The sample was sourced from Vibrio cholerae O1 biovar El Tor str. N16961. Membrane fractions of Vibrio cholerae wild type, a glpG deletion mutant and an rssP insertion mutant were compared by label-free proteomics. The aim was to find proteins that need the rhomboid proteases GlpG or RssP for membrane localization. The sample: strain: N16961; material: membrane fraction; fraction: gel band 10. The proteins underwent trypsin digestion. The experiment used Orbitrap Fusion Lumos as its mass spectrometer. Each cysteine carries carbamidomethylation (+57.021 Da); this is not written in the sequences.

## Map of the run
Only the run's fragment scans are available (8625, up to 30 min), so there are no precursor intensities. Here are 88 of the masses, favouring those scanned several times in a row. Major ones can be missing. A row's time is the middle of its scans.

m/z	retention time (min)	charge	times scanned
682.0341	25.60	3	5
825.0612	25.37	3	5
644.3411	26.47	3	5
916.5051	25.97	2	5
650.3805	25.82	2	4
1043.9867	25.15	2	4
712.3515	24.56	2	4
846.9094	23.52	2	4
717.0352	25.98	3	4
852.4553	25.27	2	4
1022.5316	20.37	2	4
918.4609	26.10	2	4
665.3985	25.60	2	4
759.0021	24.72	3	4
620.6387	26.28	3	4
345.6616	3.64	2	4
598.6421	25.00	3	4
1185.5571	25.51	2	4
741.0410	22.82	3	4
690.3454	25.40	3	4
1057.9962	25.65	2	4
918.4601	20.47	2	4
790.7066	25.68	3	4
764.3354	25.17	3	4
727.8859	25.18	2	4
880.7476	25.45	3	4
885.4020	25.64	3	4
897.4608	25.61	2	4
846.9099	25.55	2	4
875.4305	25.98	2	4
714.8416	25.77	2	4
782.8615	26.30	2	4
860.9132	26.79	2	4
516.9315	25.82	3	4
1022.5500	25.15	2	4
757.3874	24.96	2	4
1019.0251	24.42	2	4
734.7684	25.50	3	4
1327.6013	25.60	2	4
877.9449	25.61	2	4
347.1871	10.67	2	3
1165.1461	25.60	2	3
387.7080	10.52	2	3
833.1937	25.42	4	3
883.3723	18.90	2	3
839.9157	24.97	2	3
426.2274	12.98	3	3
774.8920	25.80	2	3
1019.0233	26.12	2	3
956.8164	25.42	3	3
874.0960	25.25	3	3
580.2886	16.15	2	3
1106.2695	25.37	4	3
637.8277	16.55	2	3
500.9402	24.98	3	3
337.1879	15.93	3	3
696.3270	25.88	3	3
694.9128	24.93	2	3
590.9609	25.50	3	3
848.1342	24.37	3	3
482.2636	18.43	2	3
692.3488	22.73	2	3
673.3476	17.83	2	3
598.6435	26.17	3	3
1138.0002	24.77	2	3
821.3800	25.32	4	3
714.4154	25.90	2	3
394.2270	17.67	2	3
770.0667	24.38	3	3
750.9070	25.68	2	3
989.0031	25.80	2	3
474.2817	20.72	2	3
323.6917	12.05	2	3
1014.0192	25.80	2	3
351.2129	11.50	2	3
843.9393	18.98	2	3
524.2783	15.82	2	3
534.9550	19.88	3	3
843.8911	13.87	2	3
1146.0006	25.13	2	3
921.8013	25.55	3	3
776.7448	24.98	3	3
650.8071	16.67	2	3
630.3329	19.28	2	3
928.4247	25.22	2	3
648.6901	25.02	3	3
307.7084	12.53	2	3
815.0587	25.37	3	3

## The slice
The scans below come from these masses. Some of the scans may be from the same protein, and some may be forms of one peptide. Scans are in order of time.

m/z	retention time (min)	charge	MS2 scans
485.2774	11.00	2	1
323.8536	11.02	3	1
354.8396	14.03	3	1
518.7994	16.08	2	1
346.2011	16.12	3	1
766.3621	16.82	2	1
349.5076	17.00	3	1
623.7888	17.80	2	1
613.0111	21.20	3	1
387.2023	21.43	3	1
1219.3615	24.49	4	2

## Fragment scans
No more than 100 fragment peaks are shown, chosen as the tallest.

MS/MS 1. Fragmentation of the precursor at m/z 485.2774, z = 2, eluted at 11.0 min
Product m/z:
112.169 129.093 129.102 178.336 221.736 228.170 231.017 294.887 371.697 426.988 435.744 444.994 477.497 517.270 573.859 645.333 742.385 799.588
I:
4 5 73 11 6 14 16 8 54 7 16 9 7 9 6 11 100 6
Best hit: VKPQDVQR
Estimated probability: 99%
From: Large ribosomal subunit protein bL25 (rplY, Q9KRK0)
Labelled peaks: 228.170 b(2); 371.697 y(6)^2; 435.744 y(7)^2; 517.270 y(4); 645.333 y(5); 742.385 y(6)

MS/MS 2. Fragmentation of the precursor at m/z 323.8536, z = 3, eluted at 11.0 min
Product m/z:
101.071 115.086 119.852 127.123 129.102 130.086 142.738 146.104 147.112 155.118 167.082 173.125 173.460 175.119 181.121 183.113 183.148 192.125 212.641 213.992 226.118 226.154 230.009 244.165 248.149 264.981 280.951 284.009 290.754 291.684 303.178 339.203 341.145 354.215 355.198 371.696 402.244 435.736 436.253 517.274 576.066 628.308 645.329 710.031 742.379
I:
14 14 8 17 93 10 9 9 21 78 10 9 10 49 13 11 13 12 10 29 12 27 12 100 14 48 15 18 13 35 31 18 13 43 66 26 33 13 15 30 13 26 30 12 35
The same neutral mass as scan 1, at another charge and at about the same time. Shared peaks include that scan's y(4), y(5), y(6), y(6)^2 and y(7)^2.
Best hit: VKPQDVQR
Estimated probability: 99%
From: Large ribosomal subunit protein bL25 (rplY, Q9KRK0)
Labelled peaks: 101.071 imm Q; 175.119 y(1); 303.178 y(2); 341.145 int. PQD; 354.215 int. KPQ; 371.696 y(6)^2; 402.244 y(3); 435.736 y(7)^2; 436.253 b(4)-NH3; 517.274 y(4); 628.308 y(5)-NH3; 645.329 y(5); 742.379 y(6)

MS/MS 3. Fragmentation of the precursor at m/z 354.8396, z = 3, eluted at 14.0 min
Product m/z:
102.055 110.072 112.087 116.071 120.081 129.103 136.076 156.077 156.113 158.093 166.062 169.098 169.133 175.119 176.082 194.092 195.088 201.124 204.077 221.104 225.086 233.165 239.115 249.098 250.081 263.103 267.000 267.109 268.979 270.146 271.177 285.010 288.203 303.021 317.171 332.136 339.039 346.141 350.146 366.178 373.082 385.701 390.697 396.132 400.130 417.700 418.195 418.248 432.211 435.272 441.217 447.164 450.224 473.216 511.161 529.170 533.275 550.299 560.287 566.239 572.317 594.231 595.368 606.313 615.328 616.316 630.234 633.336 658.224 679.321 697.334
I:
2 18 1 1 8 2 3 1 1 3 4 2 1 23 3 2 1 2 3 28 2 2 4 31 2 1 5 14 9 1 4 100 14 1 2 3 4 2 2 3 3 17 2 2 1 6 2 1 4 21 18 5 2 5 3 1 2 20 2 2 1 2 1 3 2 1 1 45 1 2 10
Best hit: VEHM[Oxidation]DFIR
Estimated probability: 99%
From: Large ribosomal subunit protein bL25 (rplY, Q9KRK0)
Labelled peaks: 102.055 imm E; 110.072 imm H; 112.087 imm R-NH3; 120.081 imm F; 158.093 y(1)-NH3; 175.119 y(1); 201.124 a(2); 271.177 y(2)-NH3; 288.203 y(2); 366.178 b(3); 385.701 y(6)-CH4SO^2; 400.130 int. HM[Oxidation]D; 417.700 y(6)^2; 418.248 y(3)-NH3; 435.272 y(3); 473.216 y(7)-H2O^2; 529.170 int. EHM[Oxidation]D; 533.275 y(4)-NH3; 550.299 y(4); 633.336 y(5)-CH4SO; 679.321 y(5)-H2O; 697.334 y(5)

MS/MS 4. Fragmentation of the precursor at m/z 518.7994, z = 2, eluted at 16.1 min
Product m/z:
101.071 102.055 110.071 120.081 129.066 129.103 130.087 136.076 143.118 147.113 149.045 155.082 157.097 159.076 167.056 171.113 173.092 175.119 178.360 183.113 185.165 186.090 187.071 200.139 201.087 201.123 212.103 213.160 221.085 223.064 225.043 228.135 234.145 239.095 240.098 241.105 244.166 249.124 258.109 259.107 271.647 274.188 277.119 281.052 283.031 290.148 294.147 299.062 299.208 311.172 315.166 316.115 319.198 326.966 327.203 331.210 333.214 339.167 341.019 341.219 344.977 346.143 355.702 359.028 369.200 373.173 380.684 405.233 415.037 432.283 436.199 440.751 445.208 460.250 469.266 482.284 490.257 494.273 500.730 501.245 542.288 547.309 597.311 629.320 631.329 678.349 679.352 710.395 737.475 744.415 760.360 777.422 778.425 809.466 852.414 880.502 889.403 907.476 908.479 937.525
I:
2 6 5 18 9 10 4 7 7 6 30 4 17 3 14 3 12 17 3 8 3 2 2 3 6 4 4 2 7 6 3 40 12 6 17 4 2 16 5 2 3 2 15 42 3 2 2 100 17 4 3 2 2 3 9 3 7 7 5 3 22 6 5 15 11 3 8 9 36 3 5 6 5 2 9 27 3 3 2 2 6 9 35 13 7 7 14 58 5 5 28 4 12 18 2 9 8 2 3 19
Best hit: VGAVIDLGHR
Estimated probability: 99%
From: DUF58 domain-containing protein (VC_A0174, Q9KMZ2)
Labelled peaks: 110.071 imm H; 129.103 a(2); 157.097 b(2); 175.119 y(1); 200.139 a(3); 228.135 b(3); 299.208 a(4); 327.203 b(4); 341.219 int. GAVI; 355.702 y(6)^2; 369.200 y(3); 405.233 y(7)^2; 440.751 y(8)^2; 469.266 y(9)^2; 482.284 y(4); 597.311 y(5); 710.395 y(6); 809.466 y(7); 880.502 y(8); 937.525 y(9)
Probable co-eluting peptide: FEMSHMVR/2 at m/z 518.74, with 274.188 y(2); 277.119 b(2); 542.288 y(4); 629.320 y(5); 760.360 y(6); 889.403 y(7)

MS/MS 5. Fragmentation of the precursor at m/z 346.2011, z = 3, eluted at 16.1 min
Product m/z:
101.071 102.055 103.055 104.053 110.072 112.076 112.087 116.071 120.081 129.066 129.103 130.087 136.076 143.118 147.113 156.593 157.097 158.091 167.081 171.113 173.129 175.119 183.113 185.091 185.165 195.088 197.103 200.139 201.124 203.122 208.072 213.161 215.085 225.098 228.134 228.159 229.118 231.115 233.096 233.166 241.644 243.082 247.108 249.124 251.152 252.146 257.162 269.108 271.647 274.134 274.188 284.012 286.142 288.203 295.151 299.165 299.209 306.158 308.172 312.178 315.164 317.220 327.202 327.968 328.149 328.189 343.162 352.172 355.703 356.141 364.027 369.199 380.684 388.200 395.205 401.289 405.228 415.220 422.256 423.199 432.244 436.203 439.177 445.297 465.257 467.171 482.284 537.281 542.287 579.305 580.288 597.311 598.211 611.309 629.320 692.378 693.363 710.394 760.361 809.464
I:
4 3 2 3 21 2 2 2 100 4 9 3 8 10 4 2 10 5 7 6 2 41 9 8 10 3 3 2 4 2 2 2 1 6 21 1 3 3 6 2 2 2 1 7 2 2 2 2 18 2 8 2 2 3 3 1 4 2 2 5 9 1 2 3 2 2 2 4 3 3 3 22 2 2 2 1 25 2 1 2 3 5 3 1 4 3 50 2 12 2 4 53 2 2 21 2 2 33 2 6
The same neutral mass as scan 4, in a different charge state and at about the same time. Recurring here: scan 4's b(4), y(1), y(3), y(4), y(5), y(6), y(6)^2 and y(7).
Best hit: VGAVIDLGHR
Estimated probability: 99%
From: DUF58 domain-containing protein (VC_A0174, Q9KMZ2)
Labelled peaks: 101.071 int. GA-CO; 110.072 imm H; 112.087 imm R-NH3; 129.066 int. GA; 129.103 a(2); 143.118 int. AV-CO; 156.593 y(2)^2; 157.097 b(2); 158.091 y(1)-NH3; 171.113 int. AV; 175.119 y(1); 185.165 int. VI-CO; 195.088 int. GH; 200.139 a(3); 201.124 int. ID-CO; 213.161 int. VI; 228.134 b(3); 229.118 int. ID; 241.644 y(4)^2; 286.142 int. DLG; 295.151 y(2)-NH3; 299.209 a(4); 308.172 int. LGH; 312.178 y(2); 327.202 b(4); 328.189 int. VID; 352.172 y(3)-NH3; 355.703 y(6)^2; 369.199 y(3); 423.199 int. DLGH; 432.244 y(8)-NH3^2; 465.257 y(4)-NH3; 482.284 y(4); 579.305 y(5)-H2O; 580.288 y(5)-NH3; 597.311 y(5); 692.378 y(6)-H2O; 693.363 y(6)-NH3; 710.394 y(6); 809.464 y(7)

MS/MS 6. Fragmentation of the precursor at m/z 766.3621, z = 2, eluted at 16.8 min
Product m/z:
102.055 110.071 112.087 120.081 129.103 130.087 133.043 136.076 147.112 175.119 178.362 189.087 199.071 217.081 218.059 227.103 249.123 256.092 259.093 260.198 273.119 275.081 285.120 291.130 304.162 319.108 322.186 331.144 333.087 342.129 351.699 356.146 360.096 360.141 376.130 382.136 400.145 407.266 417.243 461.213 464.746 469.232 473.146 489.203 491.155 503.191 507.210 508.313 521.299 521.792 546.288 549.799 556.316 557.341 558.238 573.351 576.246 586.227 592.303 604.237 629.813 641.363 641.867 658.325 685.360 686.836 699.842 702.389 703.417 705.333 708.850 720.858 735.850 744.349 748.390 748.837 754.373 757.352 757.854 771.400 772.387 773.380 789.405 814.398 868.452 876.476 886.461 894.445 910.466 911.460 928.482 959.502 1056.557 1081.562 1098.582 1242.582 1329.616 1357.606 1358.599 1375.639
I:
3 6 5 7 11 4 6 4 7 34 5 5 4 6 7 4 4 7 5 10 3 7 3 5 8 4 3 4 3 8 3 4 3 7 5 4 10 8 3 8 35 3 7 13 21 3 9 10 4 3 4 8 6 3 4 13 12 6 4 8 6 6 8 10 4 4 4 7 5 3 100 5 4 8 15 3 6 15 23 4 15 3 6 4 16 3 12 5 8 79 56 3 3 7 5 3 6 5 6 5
Best hit: DTGCGIPEEIRER
Estimated probability: 50%
Other candidates: DTGCGIPEELRER 50%
From: histidine kinase (VC_1084, Q9KT21)
Labelled peaks (best match): 102.055 imm E; 112.087 imm R-NH3; 133.043 imm C(cam); 175.119 y(1); 189.087 a(2); 199.071 b(2)-H2O; 217.081 b(2); 218.059 int. GC; 227.103 int. PE; 256.092 b(3)-H2O; 259.093 int. EE; 275.081 int. GCG; 304.162 y(2); 319.108 int. TGC; 331.144 int. CGI; 356.146 int. PEE; 376.130 int. TGCG; 464.746 y(7)^2; 469.232 int. IPEE; 473.146 b(5)-H2O; 491.155 b(5); 549.799 y(9)^2; 556.316 y(4)-NH3; 573.351 y(4); 576.246 a(6); 586.227 b(6)-H2O; 604.237 b(6); 629.813 y(10)^2; 658.325 y(11)^2; 685.360 y(5)-NH3; 699.842 y(12)-H2O^2; 702.389 y(5); 708.850 y(12)^2; 754.373 int. PEEIRE; 757.352 parent-H2O^2; 757.854 parent-NH3^2; 814.398 y(6)-NH3; 910.466 y(7)-H2O; 911.460 y(7)-NH3; 928.482 y(7); 1081.562 y(9)-NH3; 1098.582 y(9); 1329.616 a(12); 1357.606 b(12); 1358.599 b(12) M+1

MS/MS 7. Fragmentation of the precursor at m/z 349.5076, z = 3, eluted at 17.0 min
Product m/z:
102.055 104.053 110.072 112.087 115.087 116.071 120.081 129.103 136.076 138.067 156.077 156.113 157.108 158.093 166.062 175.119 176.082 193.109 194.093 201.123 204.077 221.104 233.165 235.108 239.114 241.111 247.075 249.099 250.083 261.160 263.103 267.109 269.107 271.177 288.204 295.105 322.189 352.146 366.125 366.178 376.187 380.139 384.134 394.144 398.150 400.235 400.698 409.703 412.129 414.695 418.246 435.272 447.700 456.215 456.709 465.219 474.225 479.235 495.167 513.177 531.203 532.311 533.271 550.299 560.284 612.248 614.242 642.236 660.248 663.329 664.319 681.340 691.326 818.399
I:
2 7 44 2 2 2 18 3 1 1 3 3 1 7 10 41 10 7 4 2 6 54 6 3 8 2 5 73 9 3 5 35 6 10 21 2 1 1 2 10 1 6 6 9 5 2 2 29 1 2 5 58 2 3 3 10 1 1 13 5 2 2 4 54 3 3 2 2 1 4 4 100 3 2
Relative to scan 3, the neutral mass is about 16.00 Da lighter. Shared peaks include scan 3's b(3), y(1), y(2), y(3) and y(4). Moved by the same mass, divided by the ion's charge: that scan's y(5) to 681.340, y(6)^2 to 409.703.
Best hit: VEHMDFIR
Estimated probability: 99%
From: Large ribosomal subunit protein bL25 (rplY, Q9KRK0)
Labelled peaks: 102.055 imm E; 104.053 imm M; 110.072 imm H; 112.087 imm R-NH3; 120.081 imm F; 157.108 y(1)-H2O; 158.093 y(1)-NH3; 175.119 y(1); 201.123 a(2); 233.165 int. FI-CO; 235.108 int. DF-CO; 239.114 int. EH-CO; 241.111 int. HM-CO; 247.075 int. MD; 249.099 int. EH-H2O; 261.160 int. FI; 263.103 int. DF; 267.109 int. EH; 269.107 int. HM; 271.177 y(2)-NH3; 288.204 y(2); 366.178 b(3); 376.187 int. DFI; 380.139 int. EHM-H2O; 384.134 int. HMD; 394.144 int. MDF; 398.150 int. EHM; 400.698 y(6)-H2O^2; 409.703 y(6)^2; 418.246 y(3)-NH3; 435.272 y(3); 465.219 y(7)-H2O^2; 474.225 y(7)^2; 513.177 int. EHMD; 531.203 int. HMDF; 533.271 y(4)-NH3; 550.299 y(4); 612.248 b(5); 663.329 y(5)-H2O; 664.319 y(5)-NH3; 681.340 y(5); 818.399 y(6)

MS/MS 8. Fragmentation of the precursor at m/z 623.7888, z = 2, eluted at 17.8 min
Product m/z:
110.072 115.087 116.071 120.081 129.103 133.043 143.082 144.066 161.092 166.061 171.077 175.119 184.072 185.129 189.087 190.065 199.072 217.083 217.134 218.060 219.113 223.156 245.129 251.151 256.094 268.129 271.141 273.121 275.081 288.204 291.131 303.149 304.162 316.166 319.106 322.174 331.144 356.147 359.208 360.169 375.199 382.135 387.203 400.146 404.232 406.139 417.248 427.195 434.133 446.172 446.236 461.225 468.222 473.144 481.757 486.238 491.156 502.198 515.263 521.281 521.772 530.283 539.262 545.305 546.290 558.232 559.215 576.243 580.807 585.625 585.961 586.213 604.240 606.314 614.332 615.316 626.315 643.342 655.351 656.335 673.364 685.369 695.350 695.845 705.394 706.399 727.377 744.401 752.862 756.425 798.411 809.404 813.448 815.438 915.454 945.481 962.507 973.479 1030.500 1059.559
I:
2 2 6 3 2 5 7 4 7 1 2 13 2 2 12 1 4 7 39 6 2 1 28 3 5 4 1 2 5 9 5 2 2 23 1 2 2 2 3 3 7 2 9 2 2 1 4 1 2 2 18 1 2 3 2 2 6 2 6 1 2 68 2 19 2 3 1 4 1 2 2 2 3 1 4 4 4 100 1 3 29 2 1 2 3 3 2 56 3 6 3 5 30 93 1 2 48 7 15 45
Best hit: DTGCGIPEEIR
Estimated probability: 50%
Other candidates: DTGCGIPEELR 50%
From: histidine kinase (VC_1084, Q9KT21)
Labelled peaks (best match): 133.043 imm C(cam); 175.119 y(1); 189.087 a(2); 199.072 b(2)-H2O; 217.083 b(2); 256.094 b(3)-H2O; 275.081 int. GCG; 288.204 y(2); 319.106 int. TGC; 322.174 y(5)^2; 331.144 int. CGI; 356.147 int. PEE; 406.139 a(4); 417.248 y(3); 434.133 b(4); 473.144 b(5)-H2O; 491.156 b(5); 546.290 y(4); 576.243 a(6); 604.240 b(6); 626.315 y(5)-NH3; 643.342 y(5); 756.425 y(6); 813.448 y(7); 973.479 y(8); 1030.500 y(9)
Probable co-eluting peptide: STPFAAQVAAER/2 at m/z 624.32, with 304.162 y(2); 375.199 y(3); 446.236 y(4); 545.305 y(5); 673.364 y(6); 744.401 y(7); 815.438 y(8); 962.507 y(9); 1059.559 y(10)

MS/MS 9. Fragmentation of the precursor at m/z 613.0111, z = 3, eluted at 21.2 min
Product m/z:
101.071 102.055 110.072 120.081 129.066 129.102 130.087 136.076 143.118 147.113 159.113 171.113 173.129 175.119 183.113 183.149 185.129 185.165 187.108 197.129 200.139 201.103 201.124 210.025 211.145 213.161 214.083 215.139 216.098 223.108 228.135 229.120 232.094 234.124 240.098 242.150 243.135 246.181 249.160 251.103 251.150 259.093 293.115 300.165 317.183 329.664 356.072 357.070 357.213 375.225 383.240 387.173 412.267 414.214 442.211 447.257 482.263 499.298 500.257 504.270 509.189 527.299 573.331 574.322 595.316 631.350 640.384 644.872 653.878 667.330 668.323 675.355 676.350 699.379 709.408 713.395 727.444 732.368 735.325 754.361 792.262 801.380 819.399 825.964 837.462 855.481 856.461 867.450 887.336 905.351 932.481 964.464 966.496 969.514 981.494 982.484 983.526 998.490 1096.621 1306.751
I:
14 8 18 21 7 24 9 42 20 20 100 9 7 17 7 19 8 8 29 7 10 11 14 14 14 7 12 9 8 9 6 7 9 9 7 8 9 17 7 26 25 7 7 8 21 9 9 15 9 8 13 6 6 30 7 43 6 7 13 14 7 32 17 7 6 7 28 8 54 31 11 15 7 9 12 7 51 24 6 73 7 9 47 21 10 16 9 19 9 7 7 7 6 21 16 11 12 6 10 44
Best hit: SVSSGIPLLQQLSDHKK
Estimated probability: 50%
Other candidates: SVSSGIPLLQQISDHKK 50%
From: DUF58 domain-containing protein (VC_A0174, Q9KMZ2)
Labelled peaks (best match): 101.071 imm Q; 110.072 imm H; 129.102 y(1)-H2O; 130.087 y(1)-NH3; 147.113 y(1); 159.113 a(2); 187.108 b(2); 214.083 int. SSG-H2O; 232.094 int. SSG; 412.267 y(3); 527.299 y(4); 644.872 y(11)-H2O^2; 653.878 y(11)^2; 709.408 y(6)-H2O; 825.964 y(15)^2; 837.462 y(7)-H2O; 855.481 y(7); 966.496 y(8)-NH3; 983.526 y(8); 1096.621 y(9); 1306.751 y(11)

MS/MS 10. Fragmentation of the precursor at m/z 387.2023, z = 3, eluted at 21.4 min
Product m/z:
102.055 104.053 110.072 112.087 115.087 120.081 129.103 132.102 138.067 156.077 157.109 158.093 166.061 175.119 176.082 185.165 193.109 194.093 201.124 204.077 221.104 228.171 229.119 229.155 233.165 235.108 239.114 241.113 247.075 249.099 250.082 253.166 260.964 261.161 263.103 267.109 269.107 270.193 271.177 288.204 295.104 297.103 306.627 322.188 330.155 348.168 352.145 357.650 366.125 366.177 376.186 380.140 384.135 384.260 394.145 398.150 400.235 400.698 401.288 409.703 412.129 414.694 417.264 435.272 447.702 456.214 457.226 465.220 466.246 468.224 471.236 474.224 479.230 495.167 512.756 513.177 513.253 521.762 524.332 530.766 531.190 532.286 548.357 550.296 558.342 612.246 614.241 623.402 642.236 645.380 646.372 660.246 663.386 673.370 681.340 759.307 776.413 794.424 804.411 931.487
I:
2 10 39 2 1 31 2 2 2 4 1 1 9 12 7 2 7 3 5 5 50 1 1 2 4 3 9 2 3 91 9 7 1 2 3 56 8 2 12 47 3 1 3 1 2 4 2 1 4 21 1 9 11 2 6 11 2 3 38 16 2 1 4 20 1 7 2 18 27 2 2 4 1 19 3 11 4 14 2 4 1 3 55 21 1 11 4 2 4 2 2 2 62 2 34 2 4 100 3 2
Compared with scan 7, the neutral mass is about 113.08 Da heavier. Recurring here: scan 7's b(3) and b(5). Moved by the same mass: that scan's y(1) to 288.204 (y(2) here), y(2) to 401.288 (y(3) here), y(3) to 548.357 (y(4) here), y(4) to 663.386 (y(5) here), y(5) to 794.424 (y(6) here).
Best hit: VEHMDFIRI
Estimated probability: 99%
From: Large ribosomal subunit protein bL25 (rplY, Q9KRK0)
Labelled peaks: 102.055 imm E; 104.053 imm M; 110.072 imm H; 112.087 imm R-NH3; 120.081 imm F; 132.102 y(1); 201.124 a(2); 229.119 b(2); 233.165 int. FI-CO; 235.108 int. DF-CO; 239.114 int. EH-CO; 241.113 int. HM-CO; 247.075 int. MD; 249.099 int. EH-H2O; 261.161 int. FI; 263.103 int. DF; 267.109 int. EH; 269.107 int. HM; 270.193 y(2)-H2O; 271.177 y(2)-NH3; 288.204 y(2); 306.627 b(5)^2; 348.168 b(3)-H2O; 366.177 b(3); 376.186 int. DFI; 380.140 int. EHM-H2O; 384.135 int. HMD; 384.260 y(3)-NH3; 394.145 int. MDF; 398.150 int. EHM; 401.288 y(3); 417.264 int. FIR; 466.246 y(7)^2; 513.177 int. EHMD; 521.762 y(8)-H2O^2; 530.766 y(8)^2; 532.286 int. DFIR; 548.357 y(4); 612.246 b(5); 663.386 y(5); 759.307 b(6); 776.413 y(6)-H2O; 794.424 y(6); 931.487 y(7)

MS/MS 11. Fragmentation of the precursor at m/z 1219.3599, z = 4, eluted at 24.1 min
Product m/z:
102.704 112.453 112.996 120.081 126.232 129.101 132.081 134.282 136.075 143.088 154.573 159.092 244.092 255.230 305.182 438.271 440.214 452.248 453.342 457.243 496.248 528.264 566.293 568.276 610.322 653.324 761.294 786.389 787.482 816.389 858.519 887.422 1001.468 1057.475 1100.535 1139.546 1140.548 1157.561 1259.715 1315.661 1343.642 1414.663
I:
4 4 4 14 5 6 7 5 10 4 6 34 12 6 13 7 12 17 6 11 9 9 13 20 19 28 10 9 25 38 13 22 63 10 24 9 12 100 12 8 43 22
Best hit: unidentified

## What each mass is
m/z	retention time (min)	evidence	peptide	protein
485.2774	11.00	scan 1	VKPQDVQR	rplY
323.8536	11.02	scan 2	VKPQDVQR	rplY
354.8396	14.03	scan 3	VEHM[Oxidation]DFIR	rplY
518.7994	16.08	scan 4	VGAVIDLGHR	DUF58 domain-containing protein (Q9KMZ2)
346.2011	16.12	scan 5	VGAVIDLGHR	DUF58 domain-containing protein (Q9KMZ2)
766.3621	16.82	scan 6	DTGCGIPEEIRER (I or L uncertain)	histidine kinase (Q9KT21)
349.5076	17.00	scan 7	VEHMDFIR	rplY
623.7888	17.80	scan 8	DTGCGIPEEIR (I or L uncertain)	histidine kinase (Q9KT21)
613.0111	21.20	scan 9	SVSSGIPLLQQLSDHKK (I or L uncertain)	DUF58 domain-containing protein (Q9KMZ2)
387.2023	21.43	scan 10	VEHMDFIRI	rplY
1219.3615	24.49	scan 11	not assigned	-

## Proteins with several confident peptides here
- Scans 1, 2, 3, 7 and 10: 3 peptides of Large ribosomal subunit protein bL25 (rplY, Q9KRK0). These scans cover residues 70-77 and 84-92 of its 92 residues.
- Scans 4, 5 and 9: 2 peptides of DUF58 domain-containing protein (VC_A0174, Q9KMZ2). These scans cover residues 137-146 and 295-311 of its 311 residues.
- Scans 6 and 8: 2 peptides of histidine kinase (VC_1084, Q9KT21). These scans cover residues 361-373 of its 439 residues.